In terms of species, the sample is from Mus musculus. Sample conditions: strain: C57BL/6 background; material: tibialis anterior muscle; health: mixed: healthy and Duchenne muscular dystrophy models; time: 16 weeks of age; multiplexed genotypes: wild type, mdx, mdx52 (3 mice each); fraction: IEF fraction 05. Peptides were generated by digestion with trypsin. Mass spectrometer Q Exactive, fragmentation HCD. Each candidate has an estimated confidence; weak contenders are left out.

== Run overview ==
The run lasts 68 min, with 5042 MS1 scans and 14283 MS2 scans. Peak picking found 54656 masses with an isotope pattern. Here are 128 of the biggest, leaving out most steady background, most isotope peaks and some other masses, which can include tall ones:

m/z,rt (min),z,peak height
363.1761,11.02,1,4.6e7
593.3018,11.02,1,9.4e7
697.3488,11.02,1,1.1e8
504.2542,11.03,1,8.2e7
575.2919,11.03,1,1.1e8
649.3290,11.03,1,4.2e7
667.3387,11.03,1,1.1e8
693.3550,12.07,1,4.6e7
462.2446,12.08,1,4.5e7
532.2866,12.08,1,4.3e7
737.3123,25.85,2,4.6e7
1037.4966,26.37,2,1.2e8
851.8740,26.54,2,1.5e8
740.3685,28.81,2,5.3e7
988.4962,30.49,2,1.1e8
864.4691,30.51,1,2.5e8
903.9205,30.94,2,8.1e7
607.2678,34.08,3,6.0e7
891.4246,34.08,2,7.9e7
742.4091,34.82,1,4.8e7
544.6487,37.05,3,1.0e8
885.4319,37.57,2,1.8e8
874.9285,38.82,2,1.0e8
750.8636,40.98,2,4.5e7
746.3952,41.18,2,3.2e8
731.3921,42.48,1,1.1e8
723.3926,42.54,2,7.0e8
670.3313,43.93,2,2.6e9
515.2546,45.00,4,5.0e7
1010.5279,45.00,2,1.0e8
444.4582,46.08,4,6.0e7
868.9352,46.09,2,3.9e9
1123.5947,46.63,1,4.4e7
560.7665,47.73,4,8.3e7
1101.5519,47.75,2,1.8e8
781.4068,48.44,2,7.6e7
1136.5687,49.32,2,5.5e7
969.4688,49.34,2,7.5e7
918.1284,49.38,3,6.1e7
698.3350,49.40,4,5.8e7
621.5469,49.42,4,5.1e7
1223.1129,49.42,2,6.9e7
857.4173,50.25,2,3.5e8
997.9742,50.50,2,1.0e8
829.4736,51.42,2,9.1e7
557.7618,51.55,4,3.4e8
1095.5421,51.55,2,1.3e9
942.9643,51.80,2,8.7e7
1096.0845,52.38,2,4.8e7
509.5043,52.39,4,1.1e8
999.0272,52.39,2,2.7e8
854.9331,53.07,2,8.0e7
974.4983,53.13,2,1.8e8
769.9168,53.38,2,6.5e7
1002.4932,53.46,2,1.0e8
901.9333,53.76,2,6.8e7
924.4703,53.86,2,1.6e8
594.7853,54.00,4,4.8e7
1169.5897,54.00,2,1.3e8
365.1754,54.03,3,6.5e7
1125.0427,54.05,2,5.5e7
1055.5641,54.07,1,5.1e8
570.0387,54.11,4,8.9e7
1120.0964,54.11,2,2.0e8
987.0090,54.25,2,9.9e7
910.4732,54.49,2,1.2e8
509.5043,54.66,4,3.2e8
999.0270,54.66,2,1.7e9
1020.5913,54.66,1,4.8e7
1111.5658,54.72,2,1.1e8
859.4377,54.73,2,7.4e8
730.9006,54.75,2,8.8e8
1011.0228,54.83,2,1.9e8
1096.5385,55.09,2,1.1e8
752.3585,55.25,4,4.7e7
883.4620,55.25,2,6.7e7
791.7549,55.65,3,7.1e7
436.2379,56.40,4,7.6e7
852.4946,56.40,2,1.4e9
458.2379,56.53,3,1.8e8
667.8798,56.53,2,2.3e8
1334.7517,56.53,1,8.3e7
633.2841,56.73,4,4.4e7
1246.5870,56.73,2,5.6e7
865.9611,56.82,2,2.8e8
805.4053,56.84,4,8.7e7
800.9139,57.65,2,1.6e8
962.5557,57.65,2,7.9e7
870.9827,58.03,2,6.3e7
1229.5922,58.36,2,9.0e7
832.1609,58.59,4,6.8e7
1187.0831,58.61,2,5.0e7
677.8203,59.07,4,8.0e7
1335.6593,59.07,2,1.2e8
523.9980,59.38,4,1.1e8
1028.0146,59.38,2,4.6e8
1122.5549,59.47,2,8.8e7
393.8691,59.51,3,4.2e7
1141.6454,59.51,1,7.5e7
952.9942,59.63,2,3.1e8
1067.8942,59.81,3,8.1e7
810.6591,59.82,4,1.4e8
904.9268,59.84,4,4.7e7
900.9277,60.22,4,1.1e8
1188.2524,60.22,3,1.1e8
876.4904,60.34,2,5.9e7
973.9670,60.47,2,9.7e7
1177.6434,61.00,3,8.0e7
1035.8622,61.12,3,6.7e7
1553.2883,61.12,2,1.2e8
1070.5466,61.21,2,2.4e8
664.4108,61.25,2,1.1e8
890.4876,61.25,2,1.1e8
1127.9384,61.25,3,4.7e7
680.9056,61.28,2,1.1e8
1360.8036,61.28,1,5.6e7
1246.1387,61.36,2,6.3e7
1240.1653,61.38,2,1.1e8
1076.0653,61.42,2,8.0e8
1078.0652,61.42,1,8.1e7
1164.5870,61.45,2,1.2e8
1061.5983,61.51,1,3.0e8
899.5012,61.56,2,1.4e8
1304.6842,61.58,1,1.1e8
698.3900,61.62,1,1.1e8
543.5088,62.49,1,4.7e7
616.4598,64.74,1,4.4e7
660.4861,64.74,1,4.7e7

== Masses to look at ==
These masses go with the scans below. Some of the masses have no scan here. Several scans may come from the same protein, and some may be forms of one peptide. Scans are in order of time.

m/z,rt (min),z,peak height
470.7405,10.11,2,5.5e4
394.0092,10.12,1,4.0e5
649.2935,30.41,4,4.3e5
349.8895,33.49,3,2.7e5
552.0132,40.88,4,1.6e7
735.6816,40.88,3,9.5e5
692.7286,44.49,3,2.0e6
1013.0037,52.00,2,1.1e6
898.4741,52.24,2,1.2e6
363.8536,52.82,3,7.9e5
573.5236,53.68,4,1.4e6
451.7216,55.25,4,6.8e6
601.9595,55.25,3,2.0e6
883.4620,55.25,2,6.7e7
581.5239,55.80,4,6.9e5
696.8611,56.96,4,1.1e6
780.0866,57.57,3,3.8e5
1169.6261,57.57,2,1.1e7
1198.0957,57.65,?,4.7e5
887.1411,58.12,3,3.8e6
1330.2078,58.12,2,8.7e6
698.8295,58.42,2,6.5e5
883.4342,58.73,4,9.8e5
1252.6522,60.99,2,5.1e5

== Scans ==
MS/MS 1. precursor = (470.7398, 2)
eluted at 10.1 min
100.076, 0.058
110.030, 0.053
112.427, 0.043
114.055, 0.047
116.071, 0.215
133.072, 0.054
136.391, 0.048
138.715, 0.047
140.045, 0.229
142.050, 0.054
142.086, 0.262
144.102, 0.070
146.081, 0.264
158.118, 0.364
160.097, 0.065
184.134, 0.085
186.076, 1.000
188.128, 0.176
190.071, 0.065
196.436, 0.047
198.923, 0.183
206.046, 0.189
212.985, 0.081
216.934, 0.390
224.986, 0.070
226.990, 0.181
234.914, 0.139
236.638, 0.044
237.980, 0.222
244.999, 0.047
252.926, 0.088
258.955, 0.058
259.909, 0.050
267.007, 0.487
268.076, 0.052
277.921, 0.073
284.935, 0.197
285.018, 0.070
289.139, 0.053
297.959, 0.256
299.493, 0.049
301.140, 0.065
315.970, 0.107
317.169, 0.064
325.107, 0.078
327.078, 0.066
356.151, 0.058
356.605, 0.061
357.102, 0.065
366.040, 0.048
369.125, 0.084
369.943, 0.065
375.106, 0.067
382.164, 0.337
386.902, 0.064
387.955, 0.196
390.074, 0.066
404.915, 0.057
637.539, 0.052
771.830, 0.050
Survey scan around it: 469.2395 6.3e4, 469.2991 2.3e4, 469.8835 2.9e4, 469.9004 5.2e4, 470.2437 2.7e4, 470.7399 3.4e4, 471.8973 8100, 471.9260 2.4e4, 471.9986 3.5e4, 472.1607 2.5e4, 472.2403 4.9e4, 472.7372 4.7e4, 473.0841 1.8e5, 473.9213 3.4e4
Matched peaks: no ion series assigned
ID: unidentified

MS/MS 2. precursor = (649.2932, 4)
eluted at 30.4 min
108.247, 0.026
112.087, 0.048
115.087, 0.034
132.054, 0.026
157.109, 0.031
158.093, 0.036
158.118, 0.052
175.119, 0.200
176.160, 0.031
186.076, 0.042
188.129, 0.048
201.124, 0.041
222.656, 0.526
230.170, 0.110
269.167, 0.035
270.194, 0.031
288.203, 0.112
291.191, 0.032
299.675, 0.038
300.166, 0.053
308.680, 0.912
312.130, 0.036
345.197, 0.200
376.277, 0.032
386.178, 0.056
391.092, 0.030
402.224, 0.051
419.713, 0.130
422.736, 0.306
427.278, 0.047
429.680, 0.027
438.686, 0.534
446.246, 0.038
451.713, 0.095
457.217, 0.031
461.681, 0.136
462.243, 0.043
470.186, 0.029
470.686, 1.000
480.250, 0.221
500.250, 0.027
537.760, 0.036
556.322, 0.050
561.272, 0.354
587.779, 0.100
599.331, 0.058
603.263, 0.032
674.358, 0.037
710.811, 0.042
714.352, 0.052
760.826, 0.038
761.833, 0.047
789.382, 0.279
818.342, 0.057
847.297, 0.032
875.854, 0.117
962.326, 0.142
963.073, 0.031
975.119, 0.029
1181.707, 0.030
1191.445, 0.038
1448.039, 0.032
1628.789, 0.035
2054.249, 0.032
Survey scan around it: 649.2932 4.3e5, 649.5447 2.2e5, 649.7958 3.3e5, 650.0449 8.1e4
Matched peaks: 308.680 (y5++) | 222.656 (y3++) | 561.272 (b3) | 422.736 (y7++) | 789.382 (b5) | 480.250 (y8++) | 175.119 (y1) | 345.197 (b1) | 875.854 (b14++) | 288.203 (y2) | 230.170 (cleaved tag) | 587.779 (b9++) | 599.331 (y5-NH3) | 818.342 (b13++) | 386.178 (DGRG internal) | 300.166 (y5-NH3++) | 714.352 (y6-NH3) | 112.087 (imm R-NH3) | 427.278 (y3-NH3) | 710.811 (y12++) | 299.675 (y5-H2O++) | 760.826 (b12++) | 446.246 (b2) | 674.358 (b4) | 537.760 (y9++) | 158.093 (y1-NH3) | 270.194 (y2-H2O) | 157.109 (y1-H2O) | 391.092 (C(+57.02)DD internal)
ID: (+229.16)-DTDLDGRGDAC(+57.02)DDDIDGDRIR
ID confidence: 0.99
Other possibilities: none
Source protein: Cartilage oligomeric matrix protein (Comp, Q9R0G6)

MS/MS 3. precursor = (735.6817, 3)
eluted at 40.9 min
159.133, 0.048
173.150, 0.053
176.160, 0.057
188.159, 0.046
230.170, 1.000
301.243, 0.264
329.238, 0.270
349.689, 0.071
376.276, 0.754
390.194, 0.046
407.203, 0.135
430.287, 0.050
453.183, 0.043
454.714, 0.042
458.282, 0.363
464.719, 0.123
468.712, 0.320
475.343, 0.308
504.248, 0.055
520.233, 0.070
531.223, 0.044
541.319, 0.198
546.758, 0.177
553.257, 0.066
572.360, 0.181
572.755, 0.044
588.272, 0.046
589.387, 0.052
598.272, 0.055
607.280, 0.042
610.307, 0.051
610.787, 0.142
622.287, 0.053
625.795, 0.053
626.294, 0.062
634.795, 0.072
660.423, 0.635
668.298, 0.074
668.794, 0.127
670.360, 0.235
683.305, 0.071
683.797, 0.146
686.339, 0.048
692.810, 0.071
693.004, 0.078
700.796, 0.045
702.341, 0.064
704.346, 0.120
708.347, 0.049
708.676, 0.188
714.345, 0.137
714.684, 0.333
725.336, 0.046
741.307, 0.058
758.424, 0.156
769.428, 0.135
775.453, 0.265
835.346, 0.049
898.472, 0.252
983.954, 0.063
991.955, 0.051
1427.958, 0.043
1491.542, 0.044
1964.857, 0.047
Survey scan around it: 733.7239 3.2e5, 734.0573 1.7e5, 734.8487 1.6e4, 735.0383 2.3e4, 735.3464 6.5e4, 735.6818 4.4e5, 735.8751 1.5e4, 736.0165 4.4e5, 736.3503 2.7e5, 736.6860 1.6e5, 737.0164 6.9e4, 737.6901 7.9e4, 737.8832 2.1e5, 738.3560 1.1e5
Matched peaks: 230.170 (cleaved tag) | 376.276 (y1) | 660.423 (y4) | 458.282 (b2) | 714.684 (precursor-CH4SO+++ 13C) | 475.343 (y2) | 329.238 (b1) | 775.453 (y5) | 301.243 (a1) | 898.472 (b6-CH4SO) | 670.360 (b4-CH4SO) | 541.319 (b3-CH4SO) | 572.360 (y3-NH3) | 758.424 (y5-NH3) | 714.345 (precursor-CH4SO+++) | 769.428 (b5-CH4SO) | 464.719 (y6++) | 520.233 (y7-H2O++) | 622.287 (y9++) | 589.387 (y3) | 430.287 (a2) | 572.755 (y8++)
ID: (+229.16)-VEM(+15.99)EVEVSEDDANVK(+229.16) and a calcium ion in place of two protons (+37.947 Da), position not fixed by the fragments
ID confidence: 0.90
Other possibilities: none
Source protein: Myosin-binding protein C, slow-type (Mybpc1, Q6P6L5)

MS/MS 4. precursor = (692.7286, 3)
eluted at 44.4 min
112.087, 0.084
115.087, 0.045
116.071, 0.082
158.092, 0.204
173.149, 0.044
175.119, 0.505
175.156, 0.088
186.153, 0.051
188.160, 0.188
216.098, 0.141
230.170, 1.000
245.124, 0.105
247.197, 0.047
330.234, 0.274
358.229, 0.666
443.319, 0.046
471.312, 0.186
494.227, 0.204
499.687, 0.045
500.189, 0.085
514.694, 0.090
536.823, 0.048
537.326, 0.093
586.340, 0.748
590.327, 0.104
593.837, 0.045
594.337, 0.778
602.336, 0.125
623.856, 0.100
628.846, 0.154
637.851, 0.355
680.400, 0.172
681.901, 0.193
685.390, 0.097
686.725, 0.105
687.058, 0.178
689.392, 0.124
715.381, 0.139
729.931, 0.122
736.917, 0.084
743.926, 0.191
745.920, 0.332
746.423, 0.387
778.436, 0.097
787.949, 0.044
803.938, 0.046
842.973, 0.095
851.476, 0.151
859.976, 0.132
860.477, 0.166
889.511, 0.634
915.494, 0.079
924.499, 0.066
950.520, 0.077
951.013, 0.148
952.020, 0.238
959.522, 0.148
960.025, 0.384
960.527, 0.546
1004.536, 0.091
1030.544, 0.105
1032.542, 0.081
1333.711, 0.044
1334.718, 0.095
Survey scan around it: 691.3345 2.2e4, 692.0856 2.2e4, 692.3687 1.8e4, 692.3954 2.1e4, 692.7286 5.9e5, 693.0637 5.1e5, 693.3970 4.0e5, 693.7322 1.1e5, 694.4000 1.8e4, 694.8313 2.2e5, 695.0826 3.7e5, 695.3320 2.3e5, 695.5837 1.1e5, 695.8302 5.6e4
Matched peaks: 230.170 (cleaved tag) | 594.337 (b6++) | 586.340 (b3) | 358.229 (b1) | 889.511 (y8) | 175.119 (y1) | 746.423 (y11++ 13C) | 637.851 (b7++) | 745.920 (y11++) | 330.234 (a1) | 158.092 (y1-NH3) | 743.926 (b9++) | 471.312 (b2) | 687.058 (precursor-NH3+++) | 860.477 (y13++ 13C) | 628.846 (b7-H2O++) | 851.476 (b11++) | 216.098 (SQ internal) | 715.381 (b4) | 859.976 (y13++) | 602.336 (DEK(+229.16) internal) | 689.392 (y6) | 686.725 (precursor-H2O+++) | 245.124 (y2-NH3) | 590.327 (y5) | 685.390 (b8-H2O++) | 778.436 (b10-H2O++) | 1004.536 (y9) | 736.917 (y11-H2O++) | 112.087 (imm R-NH3) | 536.823 (b5++) | 443.319 (a2)
ID: (+229.16)-QLDEK(+229.16)DSLVSQLSR
ID confidence: 0.99
Other possibilities: none
Source protein: Myosin-1 (Myh1, Q5SX40)

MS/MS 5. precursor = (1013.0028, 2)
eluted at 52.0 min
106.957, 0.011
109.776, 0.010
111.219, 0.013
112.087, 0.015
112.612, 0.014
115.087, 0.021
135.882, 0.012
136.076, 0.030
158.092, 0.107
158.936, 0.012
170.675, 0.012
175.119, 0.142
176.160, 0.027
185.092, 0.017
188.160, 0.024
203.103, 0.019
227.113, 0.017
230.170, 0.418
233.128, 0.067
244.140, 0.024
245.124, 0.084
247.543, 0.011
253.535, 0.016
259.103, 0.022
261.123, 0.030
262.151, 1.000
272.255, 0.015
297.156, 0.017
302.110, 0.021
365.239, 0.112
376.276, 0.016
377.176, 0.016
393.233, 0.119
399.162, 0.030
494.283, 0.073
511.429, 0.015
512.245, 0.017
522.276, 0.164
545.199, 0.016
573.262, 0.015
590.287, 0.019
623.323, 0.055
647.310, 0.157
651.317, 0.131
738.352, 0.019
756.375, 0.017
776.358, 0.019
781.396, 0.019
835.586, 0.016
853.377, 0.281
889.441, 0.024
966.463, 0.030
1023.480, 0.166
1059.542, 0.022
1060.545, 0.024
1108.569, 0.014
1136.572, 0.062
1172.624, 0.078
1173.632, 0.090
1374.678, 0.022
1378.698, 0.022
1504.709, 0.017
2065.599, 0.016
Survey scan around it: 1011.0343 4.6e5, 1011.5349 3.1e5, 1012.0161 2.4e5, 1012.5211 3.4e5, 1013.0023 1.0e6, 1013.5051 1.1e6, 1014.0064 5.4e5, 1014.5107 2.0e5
Matched peaks: 262.151 (y2) | 230.170 (cleaved tag) | 853.377 (b5) | 1023.480 (b7) | 522.276 (b2) | 647.310 (y7) | 175.119 (y1) | 651.317 (b3) | 393.233 (b1) | 365.239 (a1) | 158.092 (y1-NH3) | 1173.632 (y12 13C) | 245.124 (y2-NH3) | 1172.624 (y12) | 494.283 (a2) | 1136.572 (b8) | 623.323 (a3) | 966.463 (b6) | 136.076 (imm Y) | 244.140 (y2-H2O) | 889.441 (y9) | 1060.545 (y11 13C) | 1059.542 (y11) | 1374.678 (y14) | 1378.698 (b10) | 738.352 (b4) | 776.358 (y8) | 590.287 (y6) | 377.176 (y3) | 573.262 (y6-NH3) | 112.087 (imm R-NH3) | 1108.569 (a8)
ID: (+229.16)-YEESDLGLLEGGVGDSR
ID confidence: 0.99
Other possibilities: none
Source protein: Actin-histidine N-methyltransferase (Setd3, Q91WC0)

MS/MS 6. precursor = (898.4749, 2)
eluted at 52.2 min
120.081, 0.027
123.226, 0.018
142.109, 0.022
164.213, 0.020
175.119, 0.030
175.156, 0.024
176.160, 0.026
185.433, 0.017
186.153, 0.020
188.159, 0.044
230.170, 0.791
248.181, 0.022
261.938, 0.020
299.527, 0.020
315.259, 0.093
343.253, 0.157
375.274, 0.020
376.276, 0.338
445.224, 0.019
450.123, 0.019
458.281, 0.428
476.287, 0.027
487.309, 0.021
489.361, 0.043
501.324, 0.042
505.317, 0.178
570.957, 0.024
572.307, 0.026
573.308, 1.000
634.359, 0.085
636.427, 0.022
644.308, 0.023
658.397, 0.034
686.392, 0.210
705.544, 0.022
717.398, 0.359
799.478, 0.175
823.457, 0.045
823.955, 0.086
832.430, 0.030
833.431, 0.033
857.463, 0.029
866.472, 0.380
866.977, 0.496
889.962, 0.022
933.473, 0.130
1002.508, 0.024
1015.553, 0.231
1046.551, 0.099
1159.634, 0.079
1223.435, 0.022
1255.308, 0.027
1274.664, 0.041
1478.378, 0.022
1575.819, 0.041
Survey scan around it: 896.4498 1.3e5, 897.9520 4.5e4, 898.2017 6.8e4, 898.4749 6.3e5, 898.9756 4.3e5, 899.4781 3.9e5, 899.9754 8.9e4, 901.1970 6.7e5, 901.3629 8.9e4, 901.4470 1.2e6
Matched peaks: 573.308 (b3) | 230.170 (cleaved tag) | 866.977 (precursor-CH4SO++ 13C) | 458.281 (b2) | 866.472 (precursor-CH4SO++) | 717.398 (y4-CH4SO) | 376.276 (y1) | 1015.553 (b7) | 686.392 (b4) | 505.317 (y2) | 799.478 (b5) | 343.253 (b1) | 933.473 (y6-CH4SO) | 1046.551 (y7-CH4SO) | 315.259 (a1) | 634.359 (y3) | 1159.634 (y8-CH4SO) | 1274.664 (y9-CH4SO) | 658.397 (a4) | 832.430 (y5-CH4SO) | 889.962 (precursor-NH3++) | 487.309 (y2-H2O)
ID: (+229.16)-LDDILTDM(+15.99)EEK(+229.16)
ID confidence: 0.99
Other possibilities: none
Source protein: 5-phosphohydroxy-L-lysine phospho-lyase (Phykpl, Q8R1K4)

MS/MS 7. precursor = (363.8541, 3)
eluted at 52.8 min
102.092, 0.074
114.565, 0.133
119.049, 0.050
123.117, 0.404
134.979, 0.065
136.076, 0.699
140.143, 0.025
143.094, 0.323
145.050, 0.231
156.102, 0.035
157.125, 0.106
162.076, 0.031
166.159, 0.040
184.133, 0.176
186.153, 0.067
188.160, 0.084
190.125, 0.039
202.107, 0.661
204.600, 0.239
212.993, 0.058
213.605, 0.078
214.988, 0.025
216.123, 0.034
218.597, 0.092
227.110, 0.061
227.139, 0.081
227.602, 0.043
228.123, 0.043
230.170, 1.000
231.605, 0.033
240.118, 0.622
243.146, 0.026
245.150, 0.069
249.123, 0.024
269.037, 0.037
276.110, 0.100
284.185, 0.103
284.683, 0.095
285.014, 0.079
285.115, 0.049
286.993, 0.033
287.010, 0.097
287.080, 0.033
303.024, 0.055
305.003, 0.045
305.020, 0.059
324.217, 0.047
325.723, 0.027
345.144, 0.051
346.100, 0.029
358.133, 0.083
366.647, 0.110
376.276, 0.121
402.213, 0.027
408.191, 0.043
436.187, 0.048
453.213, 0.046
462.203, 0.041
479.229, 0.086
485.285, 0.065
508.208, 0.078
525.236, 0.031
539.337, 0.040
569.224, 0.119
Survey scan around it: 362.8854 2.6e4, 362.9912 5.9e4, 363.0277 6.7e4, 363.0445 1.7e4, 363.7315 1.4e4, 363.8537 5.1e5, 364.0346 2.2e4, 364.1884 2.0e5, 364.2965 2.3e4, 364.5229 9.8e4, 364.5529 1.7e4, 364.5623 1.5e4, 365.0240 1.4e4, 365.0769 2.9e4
Matched peaks: no ion series assigned
ID: no confident match

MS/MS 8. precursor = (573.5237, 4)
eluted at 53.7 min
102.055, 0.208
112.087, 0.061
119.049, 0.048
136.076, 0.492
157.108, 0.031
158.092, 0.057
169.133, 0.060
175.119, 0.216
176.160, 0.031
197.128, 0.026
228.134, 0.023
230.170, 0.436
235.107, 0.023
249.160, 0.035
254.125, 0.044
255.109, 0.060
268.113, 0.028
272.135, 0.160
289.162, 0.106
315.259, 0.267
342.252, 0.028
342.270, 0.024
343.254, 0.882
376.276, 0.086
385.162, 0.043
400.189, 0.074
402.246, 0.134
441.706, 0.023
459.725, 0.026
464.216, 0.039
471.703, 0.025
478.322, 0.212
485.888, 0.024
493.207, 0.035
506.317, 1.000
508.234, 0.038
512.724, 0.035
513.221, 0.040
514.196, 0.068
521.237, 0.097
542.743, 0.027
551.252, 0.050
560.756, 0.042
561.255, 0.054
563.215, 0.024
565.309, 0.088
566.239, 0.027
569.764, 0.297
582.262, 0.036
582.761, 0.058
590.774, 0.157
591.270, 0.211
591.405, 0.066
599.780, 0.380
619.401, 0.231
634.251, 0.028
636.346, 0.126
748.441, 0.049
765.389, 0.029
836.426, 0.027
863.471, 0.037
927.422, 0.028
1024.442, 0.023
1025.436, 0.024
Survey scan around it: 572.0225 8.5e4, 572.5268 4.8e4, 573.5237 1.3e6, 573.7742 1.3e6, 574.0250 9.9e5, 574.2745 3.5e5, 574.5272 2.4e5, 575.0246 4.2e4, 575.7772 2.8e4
Matched peaks: no ion series assigned
ID: no peptide assigned

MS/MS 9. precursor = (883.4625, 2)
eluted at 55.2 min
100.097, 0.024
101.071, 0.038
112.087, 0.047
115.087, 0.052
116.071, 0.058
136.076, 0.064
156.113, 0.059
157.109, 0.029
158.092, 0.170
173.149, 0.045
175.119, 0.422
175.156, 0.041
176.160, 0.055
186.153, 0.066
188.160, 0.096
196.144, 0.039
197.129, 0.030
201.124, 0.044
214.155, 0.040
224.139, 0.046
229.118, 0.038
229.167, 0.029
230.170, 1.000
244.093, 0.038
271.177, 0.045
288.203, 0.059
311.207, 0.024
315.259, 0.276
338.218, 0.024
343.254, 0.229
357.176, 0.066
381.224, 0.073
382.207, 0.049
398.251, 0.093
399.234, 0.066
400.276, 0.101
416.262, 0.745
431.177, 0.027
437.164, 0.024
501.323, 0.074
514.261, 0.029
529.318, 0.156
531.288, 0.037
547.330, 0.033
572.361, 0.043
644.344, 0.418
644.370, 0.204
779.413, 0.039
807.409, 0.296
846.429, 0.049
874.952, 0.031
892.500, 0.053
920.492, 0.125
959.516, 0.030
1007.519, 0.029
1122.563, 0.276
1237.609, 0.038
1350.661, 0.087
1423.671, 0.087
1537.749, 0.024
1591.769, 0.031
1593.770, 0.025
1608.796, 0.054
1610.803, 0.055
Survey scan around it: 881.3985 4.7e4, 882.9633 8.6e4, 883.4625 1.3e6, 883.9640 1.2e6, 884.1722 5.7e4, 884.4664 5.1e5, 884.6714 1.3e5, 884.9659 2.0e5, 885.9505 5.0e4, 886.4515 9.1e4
Matched peaks: 230.170 (cleaved tag) | 416.262 (y3) | 175.119 (y1) | 644.344 (b4) | 807.409 (b5) | 315.259 (a1) | 343.254 (b1) | 644.370 (y5) | 158.092 (y1-NH3) | 529.318 (b3) | 920.492 (b6) | 400.276 (b2) | 398.251 (y3-H2O) | 1350.661 (b10) | 1423.671 (y12) | 501.323 (a3) | 399.234 (y3-NH3) | 357.176 (LDQ internal) | 136.076 (imm Y) | 288.203 (y2) | 892.500 (a6) | 846.429 (y7) | 112.087 (imm R-NH3) | 271.177 (y2-NH3) | 201.124 (IS internal) | 779.413 (a5) | 1237.609 (y10) | 244.093 (DQ internal) | 101.071 (imm Q) | 229.118 (DL internal) | 531.288 (y4) | 874.952 (precursor-NH3++) | 959.516 (y8) | 514.261 (y4-NH3) | 157.109 (y1-H2O) | 1007.519 (b7) | 431.177 (SDLD internal)
ID: (+229.16)-IGEDYISDLDQLR
ID confidence: 0.99
Other possibilities: none
Source protein: Glycogen phosphorylase, muscle form (Pygm, Q9WUB3)

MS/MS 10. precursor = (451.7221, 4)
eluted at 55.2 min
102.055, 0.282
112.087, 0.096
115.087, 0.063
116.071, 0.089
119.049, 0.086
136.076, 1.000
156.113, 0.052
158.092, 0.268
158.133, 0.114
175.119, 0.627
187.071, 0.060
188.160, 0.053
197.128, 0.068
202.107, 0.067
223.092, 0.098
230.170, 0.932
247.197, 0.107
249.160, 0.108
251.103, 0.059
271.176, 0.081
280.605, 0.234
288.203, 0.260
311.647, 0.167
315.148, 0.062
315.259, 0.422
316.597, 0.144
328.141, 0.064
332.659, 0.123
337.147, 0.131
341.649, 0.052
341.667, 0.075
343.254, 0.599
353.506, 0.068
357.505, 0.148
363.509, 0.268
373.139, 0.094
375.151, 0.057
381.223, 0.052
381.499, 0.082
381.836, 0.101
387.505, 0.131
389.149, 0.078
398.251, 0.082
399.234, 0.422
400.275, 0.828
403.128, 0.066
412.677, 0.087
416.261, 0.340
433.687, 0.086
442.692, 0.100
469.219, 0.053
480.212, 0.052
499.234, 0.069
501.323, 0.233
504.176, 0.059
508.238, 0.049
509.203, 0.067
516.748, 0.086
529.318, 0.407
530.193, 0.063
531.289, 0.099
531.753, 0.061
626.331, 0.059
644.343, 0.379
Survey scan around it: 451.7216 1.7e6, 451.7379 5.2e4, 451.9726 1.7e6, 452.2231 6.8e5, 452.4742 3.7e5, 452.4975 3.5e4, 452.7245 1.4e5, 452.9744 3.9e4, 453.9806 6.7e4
Against scan 9, the neutral mass is about 37.95 Da heavier. The peaks in common include scan 9's b1, b2, b3, b4, y1, y2 and y3.
Matched peaks: 136.076 (imm Y) | 230.170 (cleaved tag) | 400.275 (b2) | 175.119 (y1) | 343.254 (b1) | 315.259 (a1) | 399.234 (y3-NH3) | 529.318 (b3) | 644.343 (b4) | 416.261 (y3) | 102.055 (imm E) | 158.092 (y1-NH3) | 288.203 (y2) | 501.323 (a3) | 332.659 (y5-H2O++) | 442.692 (y7++) | 112.087 (imm R-NH3) | 433.687 (y7-H2O++) | 398.251 (y3-H2O) | 271.176 (y2-NH3) | 341.667 (y5++) | 499.234 (y8++) | 187.071 (GE internal) | 626.331 (b4-H2O)
ID: (+229.16)-IGEDYISDLDQLR plus a calcium ion in place of two protons (+37.947 Da), site not determined
ID confidence: 0.90
Other possibilities: none
Source protein: Glycogen phosphorylase, muscle form (Pygm, Q9WUB3)

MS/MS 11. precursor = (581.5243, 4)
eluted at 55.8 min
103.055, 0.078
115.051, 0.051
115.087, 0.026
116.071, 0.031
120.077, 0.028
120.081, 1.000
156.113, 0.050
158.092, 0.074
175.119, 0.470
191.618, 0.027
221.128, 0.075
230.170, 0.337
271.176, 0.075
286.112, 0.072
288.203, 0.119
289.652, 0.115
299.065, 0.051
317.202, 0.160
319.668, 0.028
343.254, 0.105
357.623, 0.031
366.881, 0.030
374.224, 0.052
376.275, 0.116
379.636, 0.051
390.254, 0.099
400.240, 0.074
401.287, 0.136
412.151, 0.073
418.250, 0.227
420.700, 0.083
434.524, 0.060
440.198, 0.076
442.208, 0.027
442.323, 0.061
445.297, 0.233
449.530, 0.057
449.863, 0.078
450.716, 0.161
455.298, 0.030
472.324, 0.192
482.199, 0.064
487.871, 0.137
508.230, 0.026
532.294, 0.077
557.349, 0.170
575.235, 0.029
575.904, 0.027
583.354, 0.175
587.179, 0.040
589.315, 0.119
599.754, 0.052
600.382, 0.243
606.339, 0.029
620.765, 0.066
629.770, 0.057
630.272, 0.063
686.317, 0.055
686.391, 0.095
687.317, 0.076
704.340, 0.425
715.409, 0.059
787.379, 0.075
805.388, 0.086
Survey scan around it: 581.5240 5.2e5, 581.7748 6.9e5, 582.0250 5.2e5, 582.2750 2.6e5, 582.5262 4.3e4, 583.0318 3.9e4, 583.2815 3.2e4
Matched peaks: 120.081 (imm F) | 175.119 (y1) | 704.340 (b5) | 230.170 (cleaved tag) | 600.382 (y5) | 418.250 (b2) | 472.324 (y4) | 583.354 (y5-NH3) | 450.716 (y7++) | 317.202 (b1) | 401.287 (y3) | 589.315 (b4) | 288.203 (y2) | 390.254 (a2) | 805.388 (b6) | 532.294 (b3) | 687.317 (b5-NH3) | 787.379 (b6-H2O) | 271.176 (y2-NH3) | 400.240 (b2-H2O) | 158.092 (y1-NH3) | 620.765 (y11-H2O++) | 630.272 (y11++ 13C) | 629.770 (y11++) | 686.317 (y12++) | 115.051 (GG internal) | 455.298 (y4-NH3) | 508.230 (y8++)
ID: (+229.16)-STNGDTFLGGEDFDQALLR + a calcium ion in place of two protons (+37.947 Da) (site open)
ID confidence: 0.90
Other possibilities: none
Source protein: Stress-70 protein, mitochondrial (Hspa9, P38647)

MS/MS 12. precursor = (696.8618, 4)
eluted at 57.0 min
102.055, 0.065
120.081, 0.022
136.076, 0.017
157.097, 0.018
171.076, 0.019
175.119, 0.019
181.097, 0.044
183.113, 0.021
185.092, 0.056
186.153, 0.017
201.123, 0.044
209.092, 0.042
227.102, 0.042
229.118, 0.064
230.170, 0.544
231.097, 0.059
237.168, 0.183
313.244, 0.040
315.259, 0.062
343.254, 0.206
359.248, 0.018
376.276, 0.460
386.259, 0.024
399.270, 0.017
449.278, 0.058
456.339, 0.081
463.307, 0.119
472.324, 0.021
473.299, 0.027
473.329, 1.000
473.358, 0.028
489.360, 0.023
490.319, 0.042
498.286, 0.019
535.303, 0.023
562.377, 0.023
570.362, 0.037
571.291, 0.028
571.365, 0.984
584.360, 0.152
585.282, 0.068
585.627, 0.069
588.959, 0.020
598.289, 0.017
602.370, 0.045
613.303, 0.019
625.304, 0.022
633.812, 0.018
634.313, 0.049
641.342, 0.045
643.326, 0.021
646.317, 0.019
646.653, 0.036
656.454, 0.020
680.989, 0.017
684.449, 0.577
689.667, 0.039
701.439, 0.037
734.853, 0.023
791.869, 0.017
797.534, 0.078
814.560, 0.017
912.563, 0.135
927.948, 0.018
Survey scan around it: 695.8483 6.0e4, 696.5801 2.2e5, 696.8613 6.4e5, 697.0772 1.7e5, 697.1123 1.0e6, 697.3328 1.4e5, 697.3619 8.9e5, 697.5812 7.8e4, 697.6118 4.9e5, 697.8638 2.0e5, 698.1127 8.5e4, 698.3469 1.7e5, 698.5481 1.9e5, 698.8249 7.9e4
Matched peaks: 473.329 (y2) | 571.365 (b3) | 684.449 (b4) | 230.170 (cleaved tag) | 376.276 (y1) | 343.254 (b1) | 237.168 (y2++) | 584.360 (y3-H2O) | 912.563 (b6) | 456.339 (b2) | 797.534 (b5) | 102.055 (imm E) | 229.118 (ID internal) | 315.259 (a1) | 602.370 (y3) | 201.123 (ID-CO internal) | 227.102 (EP internal) | 209.092 (EP-H2O internal) | 701.439 (y4) | 656.454 (a4) | 359.248 (y1-NH3)
ID: (+229.16)-IIDIIDTTGSGDVNTATEVEPK(+229.16) and a calcium ion in place of two protons (+37.947 Da), position not fixed by the fragments
ID confidence: 0.90
Other possibilities: none
Source protein: Tripeptidyl-peptidase 2 (Tpp2, Q64514)

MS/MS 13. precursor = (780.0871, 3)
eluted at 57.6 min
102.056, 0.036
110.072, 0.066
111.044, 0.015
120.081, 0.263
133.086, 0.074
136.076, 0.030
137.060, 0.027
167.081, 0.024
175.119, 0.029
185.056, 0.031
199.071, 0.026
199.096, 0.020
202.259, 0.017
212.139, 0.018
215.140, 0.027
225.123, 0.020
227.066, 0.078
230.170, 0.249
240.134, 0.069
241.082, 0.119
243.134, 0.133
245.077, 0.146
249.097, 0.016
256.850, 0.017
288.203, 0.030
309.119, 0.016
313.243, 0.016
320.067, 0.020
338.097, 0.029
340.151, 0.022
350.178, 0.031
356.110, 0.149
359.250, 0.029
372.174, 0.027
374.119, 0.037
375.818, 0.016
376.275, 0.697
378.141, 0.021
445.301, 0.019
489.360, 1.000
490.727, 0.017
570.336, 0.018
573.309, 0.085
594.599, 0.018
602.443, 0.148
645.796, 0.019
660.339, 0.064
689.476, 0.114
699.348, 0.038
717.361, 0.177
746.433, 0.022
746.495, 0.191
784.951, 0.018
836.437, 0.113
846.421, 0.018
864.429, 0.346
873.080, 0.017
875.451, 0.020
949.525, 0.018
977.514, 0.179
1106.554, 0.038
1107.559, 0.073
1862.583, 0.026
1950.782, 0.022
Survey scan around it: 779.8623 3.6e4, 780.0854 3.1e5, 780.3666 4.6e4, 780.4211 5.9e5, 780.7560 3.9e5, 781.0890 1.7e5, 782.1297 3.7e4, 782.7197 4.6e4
Matched peaks: 489.360 (y2) | 376.275 (y1) | 864.429 (b5) | 120.081 (imm F) | 230.170 (cleaved tag) | 746.495 (y5) | 977.514 (b6) | 717.361 (b4) | 356.110 (EED-H2O internal) | 602.443 (y3) | 245.077 (ED internal) | 243.134 (IE internal) | 689.476 (y4) | 836.437 (a5) | 573.309 (b2) | 227.066 (ED-H2O internal) | 660.339 (b3) | 699.348 (b4-H2O) | 1106.554 (b7) | 374.119 (EED internal) | 102.056 (imm E) | 350.178 (b4-H2O++) | 359.250 (y1-NH3) | 215.140 (IE-CO internal) | 372.174 (IEE internal) | 225.123 (IE-H2O internal) | 846.421 (b5-H2O)
ID: (+229.16)-DK(+100.02)SGFIEEDELGSILK(+229.16)
ID confidence: 0.90
Other possibilities: none
Source protein: Parvalbumin alpha (Pvalb, P32848)

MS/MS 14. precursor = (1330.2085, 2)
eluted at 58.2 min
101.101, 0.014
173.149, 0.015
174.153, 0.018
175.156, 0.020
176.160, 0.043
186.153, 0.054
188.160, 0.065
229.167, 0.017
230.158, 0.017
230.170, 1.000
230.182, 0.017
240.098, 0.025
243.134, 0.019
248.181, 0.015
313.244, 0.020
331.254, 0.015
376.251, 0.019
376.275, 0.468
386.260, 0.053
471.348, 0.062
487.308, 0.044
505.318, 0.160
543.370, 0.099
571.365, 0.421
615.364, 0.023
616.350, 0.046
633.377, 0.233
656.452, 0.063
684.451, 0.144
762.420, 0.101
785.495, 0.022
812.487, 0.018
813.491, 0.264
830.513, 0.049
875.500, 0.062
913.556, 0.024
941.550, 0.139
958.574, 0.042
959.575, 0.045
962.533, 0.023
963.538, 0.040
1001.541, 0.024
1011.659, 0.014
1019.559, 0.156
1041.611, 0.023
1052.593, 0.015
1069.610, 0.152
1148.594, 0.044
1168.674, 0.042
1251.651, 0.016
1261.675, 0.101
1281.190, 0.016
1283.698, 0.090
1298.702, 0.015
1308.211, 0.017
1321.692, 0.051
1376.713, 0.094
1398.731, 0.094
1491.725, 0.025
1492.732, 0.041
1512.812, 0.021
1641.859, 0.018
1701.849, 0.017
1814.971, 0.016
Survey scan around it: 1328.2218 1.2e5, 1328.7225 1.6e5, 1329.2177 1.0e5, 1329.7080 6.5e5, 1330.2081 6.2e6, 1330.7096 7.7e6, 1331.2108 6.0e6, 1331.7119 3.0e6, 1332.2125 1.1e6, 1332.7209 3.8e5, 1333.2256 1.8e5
Matched peaks: 230.170 (cleaved tag) | 376.275 (y1) | 571.365 (b2) | 813.491 (b4) | 633.377 (y3) | 505.318 (y2) | 1019.559 (y7) | 1069.610 (b6) | 684.451 (b3) | 941.550 (b5) | 1261.675 (y9) | 762.420 (y4) | 543.370 (a2) | 1376.713 (y10) | 1398.731 (b9) | 1283.698 (b8) | 656.452 (a3) | 875.500 (y5) | 1321.692 (precursor-NH3++) | 616.350 (y3-NH3) | 487.308 (y2-H2O) | 1148.594 (y8) | 1168.674 (b7) | 1492.732 (y11 13C) | 1491.725 (y11) | 1001.541 (y7-H2O) | 913.556 (a5) | 1041.611 (a6) | 962.533 (y6) | 615.364 (y3-H2O) | 785.495 (a4) | 243.134 (LE internal) | 1701.849 (y13-NH3) | 1052.593 (b6-NH3)
ID: (+229.16)-IK(+100.02)LEQQVDDLEGSLEQEK(+229.16)
ID confidence: 0.90
Other possibilities: none
Source protein: Myosin-1 (Myh1, Q5SX40) (or a close relative)

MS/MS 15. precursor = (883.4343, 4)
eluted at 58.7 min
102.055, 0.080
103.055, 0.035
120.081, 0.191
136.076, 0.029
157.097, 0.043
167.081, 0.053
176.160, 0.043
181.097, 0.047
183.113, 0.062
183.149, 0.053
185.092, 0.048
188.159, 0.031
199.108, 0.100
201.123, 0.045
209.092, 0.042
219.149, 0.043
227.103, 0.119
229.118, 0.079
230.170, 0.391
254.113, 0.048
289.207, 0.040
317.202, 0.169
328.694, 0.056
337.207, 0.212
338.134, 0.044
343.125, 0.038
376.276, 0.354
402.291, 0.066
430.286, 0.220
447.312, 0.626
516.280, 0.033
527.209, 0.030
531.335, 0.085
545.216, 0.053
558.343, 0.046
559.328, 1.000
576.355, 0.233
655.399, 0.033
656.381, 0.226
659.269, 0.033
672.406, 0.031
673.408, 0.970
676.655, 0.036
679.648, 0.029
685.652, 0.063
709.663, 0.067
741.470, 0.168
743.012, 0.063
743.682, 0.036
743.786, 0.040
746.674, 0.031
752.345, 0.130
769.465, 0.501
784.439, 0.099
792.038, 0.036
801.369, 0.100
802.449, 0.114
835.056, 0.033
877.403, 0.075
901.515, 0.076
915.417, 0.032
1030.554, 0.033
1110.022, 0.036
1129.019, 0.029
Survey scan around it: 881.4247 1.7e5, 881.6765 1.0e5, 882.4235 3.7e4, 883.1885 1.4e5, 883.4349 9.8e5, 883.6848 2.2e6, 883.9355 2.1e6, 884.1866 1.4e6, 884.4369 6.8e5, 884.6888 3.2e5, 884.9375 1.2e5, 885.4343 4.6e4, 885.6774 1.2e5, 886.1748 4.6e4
Matched peaks: 559.328 (b3) | 673.408 (y4) | 447.312 (y2) | 769.465 (b5) | 230.170 (cleaved tag) | 376.276 (y1) | 576.355 (y3) | 656.381 (b4) | 430.286 (b2) | 337.207 (y4++) | 120.081 (imm F) | 317.202 (b1) | 741.470 (a5) | 227.103 (EP internal) | 802.449 (y5) | 199.108 (EP-CO internal) | 784.439 (y5-H2O) | 531.335 (a3) | 102.055 (imm E) | 229.118 (VE internal) | 901.515 (y6) | 402.291 (a2) | 328.694 (y4-NH3++) | 545.216 (PSSGTD internal) | 167.081 (PS-H2O internal) | 185.092 (PS internal) | 558.343 (y3-H2O) | 201.123 (VE-CO internal) | 157.097 (PS-CO internal) | 209.092 (EP-H2O internal) | 289.207 (a1) | 1030.554 (y7) | 655.399 (y4-H2O) | 915.417 (y14++)
ID: (+229.16)-SLEPLPSSGTDFGALGEEAEFVEVEPEAK(+229.16), carrying a calcium ion in place of two protons (+37.947 Da) at an undetermined site
ID confidence: 0.40
Other possibilities: anything else (0.60)
Source protein: Sorting and assembly machinery component 50 homolog (Samm50, Q8BGH2), if the peptide is right

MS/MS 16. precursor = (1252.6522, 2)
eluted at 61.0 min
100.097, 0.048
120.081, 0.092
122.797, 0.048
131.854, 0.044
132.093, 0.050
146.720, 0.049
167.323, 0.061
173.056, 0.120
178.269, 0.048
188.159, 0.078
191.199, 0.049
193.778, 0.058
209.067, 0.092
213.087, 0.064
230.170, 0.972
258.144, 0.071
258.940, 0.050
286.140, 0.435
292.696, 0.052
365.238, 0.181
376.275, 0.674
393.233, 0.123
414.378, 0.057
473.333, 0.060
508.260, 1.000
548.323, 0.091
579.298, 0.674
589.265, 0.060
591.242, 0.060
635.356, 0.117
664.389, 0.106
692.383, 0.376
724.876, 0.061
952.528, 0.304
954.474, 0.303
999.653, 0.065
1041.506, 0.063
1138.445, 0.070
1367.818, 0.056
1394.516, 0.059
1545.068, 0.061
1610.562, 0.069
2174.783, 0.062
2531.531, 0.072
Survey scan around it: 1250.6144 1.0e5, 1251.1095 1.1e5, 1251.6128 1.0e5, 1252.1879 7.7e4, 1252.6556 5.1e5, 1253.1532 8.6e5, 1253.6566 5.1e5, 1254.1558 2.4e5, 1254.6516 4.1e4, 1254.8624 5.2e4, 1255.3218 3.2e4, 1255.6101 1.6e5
Matched peaks: 508.260 (b2) | 230.170 (cleaved tag) | 376.275 (y1) | 579.298 (b3) | 692.383 (b4) | 952.528 (y7) | 954.474 (b6) | 365.238 (a1) | 393.233 (b1) | 173.056 (DG internal) | 635.356 (y4) | 664.389 (a4) | 120.081 (imm F) | 548.323 (y3) | 258.144 (LSG internal) | 1041.506 (b7)
ID: (+229.16)-YDAIFDSLSPVDGFLSGDK(+229.16)
ID confidence: 0.99
Other possibilities: none
Source protein: Epidermal growth factor receptor substrate 15 (Eps15, P42567)

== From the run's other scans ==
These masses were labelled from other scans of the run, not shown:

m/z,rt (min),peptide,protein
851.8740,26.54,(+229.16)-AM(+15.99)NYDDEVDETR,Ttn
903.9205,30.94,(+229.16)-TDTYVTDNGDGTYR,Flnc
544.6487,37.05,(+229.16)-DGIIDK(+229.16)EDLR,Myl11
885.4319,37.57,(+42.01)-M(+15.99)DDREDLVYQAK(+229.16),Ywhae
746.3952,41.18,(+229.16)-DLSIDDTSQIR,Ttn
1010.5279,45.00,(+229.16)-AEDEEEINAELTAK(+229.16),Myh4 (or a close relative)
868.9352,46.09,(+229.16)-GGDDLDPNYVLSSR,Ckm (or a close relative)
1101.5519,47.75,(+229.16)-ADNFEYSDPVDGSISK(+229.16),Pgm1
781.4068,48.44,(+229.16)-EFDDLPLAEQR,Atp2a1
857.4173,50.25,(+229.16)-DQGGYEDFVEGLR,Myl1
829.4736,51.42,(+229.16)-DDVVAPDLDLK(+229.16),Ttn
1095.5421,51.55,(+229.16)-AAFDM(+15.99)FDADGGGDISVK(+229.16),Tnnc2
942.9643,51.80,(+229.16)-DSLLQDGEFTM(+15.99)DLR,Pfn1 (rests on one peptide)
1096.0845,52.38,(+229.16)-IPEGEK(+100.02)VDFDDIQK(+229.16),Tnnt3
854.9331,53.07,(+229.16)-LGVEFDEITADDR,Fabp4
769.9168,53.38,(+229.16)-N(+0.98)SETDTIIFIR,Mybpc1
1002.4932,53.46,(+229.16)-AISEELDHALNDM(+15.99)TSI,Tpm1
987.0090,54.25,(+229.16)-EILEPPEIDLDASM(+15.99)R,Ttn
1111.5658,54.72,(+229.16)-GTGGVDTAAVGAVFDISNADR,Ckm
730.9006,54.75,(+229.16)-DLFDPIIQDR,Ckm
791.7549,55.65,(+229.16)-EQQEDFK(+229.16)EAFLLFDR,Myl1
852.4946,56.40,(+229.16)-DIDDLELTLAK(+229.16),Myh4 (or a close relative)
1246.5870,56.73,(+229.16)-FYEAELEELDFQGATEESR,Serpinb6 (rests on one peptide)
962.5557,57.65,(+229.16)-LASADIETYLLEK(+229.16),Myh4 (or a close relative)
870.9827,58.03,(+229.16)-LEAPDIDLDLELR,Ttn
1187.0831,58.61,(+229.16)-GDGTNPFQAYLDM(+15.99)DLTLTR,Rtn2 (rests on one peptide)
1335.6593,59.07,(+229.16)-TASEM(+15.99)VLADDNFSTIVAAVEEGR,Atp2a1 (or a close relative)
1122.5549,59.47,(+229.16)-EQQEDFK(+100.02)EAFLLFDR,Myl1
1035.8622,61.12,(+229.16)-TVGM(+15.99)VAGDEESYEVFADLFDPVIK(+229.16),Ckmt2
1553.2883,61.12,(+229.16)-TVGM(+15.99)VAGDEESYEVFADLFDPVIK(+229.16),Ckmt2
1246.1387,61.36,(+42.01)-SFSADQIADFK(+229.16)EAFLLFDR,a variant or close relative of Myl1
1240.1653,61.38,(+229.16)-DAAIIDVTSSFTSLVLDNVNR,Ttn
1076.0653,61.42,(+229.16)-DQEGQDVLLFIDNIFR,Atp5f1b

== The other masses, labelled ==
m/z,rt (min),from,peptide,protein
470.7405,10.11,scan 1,no label,-
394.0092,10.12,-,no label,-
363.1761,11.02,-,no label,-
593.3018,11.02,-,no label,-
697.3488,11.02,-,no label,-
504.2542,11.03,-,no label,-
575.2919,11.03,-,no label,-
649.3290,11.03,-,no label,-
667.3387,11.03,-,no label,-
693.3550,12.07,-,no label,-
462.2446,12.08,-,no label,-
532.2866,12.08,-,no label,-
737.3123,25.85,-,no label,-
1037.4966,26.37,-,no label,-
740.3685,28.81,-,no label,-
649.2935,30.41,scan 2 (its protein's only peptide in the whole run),(+229.16)-DTDLDGRGDAC(+57.02)DDDIDGDRIR,Comp (rests on one peptide)
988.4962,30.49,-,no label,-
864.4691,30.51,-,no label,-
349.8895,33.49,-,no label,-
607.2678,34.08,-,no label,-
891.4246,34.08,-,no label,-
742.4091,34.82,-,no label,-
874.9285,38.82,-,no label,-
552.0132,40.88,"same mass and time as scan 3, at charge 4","(+229.16)-VEM(+15.99)EVEVSEDDANVK(+229.16), carrying a calcium ion in place of two protons (+37.947 Da) at an undetermined site",Mybpc1
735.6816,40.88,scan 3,(+229.16)-VEM(+15.99)EVEVSEDDANVK(+229.16) + a calcium ion in place of two protons (+37.947 Da) (site open),Mybpc1
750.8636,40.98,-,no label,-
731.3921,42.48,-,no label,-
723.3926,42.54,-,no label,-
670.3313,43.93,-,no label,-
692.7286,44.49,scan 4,(+229.16)-QLDEK(+229.16)DSLVSQLSR,Myh1
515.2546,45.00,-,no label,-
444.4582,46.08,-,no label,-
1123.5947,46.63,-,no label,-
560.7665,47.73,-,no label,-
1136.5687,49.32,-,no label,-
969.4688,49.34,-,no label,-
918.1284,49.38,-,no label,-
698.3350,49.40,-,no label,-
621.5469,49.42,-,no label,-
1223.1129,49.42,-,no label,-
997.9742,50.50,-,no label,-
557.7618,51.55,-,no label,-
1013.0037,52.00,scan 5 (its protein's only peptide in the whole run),(+229.16)-YEESDLGLLEGGVGDSR,Setd3 (rests on one peptide)
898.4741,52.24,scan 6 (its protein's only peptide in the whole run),(+229.16)-LDDILTDM(+15.99)EEK(+229.16),Phykpl (rests on one peptide)
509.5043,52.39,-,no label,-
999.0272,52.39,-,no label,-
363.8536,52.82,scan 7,no label,-
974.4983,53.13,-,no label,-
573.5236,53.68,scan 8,no label,-
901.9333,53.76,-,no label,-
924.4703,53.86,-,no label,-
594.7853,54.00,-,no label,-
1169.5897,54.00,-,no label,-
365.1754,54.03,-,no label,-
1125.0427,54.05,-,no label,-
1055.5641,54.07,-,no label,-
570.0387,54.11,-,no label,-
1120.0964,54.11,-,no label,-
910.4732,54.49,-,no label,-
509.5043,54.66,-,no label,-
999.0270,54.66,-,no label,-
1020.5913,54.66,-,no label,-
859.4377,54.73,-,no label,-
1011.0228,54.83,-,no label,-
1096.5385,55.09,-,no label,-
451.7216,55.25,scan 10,"(+229.16)-IGEDYISDLDQLR, carrying a calcium ion in place of two protons (+37.947 Da) at an undetermined site",Pygm
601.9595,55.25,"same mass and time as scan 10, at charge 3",(+229.16)-IGEDYISDLDQLR with a calcium ion in place of two protons (+37.947 Da); the site is not settled,Pygm
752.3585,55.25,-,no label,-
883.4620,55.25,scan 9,(+229.16)-IGEDYISDLDQLR,Pygm
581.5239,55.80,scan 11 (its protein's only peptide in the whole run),"(+229.16)-STNGDTFLGGEDFDQALLR and a calcium ion in place of two protons (+37.947 Da), position not fixed by the fragments",Hspa9 (rests on one peptide)
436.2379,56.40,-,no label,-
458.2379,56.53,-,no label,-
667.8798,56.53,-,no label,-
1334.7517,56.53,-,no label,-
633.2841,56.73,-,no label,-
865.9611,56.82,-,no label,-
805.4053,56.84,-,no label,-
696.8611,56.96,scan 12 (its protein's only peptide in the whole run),(+229.16)-IIDIIDTTGSGDVNTATEVEPK(+229.16) with a calcium ion in place of two protons (+37.947 Da) (unlocalised),Tpp2 (rests on one peptide)
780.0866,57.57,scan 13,(+229.16)-DK(+100.02)SGFIEEDELGSILK(+229.16),Pvalb
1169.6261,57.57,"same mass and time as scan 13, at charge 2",(+229.16)-DK(+100.02)SGFIEEDELGSILK(+229.16),Pvalb
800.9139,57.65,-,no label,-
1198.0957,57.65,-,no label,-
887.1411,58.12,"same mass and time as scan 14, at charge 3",(+229.16)-IK(+100.02)LEQQVDDLEGSLEQEK(+229.16),Myh1 (or a close relative)
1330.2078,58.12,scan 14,(+229.16)-IK(+100.02)LEQQVDDLEGSLEQEK(+229.16),Myh1 (or a close relative)
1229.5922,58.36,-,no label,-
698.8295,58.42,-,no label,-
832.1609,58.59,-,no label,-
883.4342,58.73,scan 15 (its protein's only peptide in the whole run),(+229.16)-SLEPLPSSGTDFGALGEEAEFVEVEPEAK(+229.16) with a calcium ion in place of two protons (+37.947 Da); the site is not settled (only a guess),"Samm50, if the peptide is right (rests on one peptide)"
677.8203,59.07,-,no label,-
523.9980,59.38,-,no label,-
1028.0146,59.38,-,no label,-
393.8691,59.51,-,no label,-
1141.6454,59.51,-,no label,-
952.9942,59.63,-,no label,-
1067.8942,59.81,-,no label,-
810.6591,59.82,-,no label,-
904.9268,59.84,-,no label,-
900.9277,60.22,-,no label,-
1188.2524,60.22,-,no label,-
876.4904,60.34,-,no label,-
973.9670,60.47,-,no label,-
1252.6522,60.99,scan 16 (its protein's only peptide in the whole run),(+229.16)-YDAIFDSLSPVDGFLSGDK(+229.16),Eps15 (rests on one peptide)
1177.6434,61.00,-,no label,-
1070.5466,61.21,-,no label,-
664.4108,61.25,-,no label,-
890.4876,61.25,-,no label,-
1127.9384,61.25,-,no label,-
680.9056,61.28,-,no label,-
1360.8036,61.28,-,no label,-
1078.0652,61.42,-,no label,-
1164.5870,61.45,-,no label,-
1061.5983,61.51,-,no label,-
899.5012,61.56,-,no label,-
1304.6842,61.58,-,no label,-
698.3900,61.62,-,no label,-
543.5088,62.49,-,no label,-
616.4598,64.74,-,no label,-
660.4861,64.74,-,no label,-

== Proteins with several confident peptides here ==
- Scans 4 and 14: 2 peptides of Myosin-1 (Myh1, Q5SX40). These scans cover residues 1032-1049 and 1297-1310 of its 1942 residues. 1 of the peptides could also come from a close relative.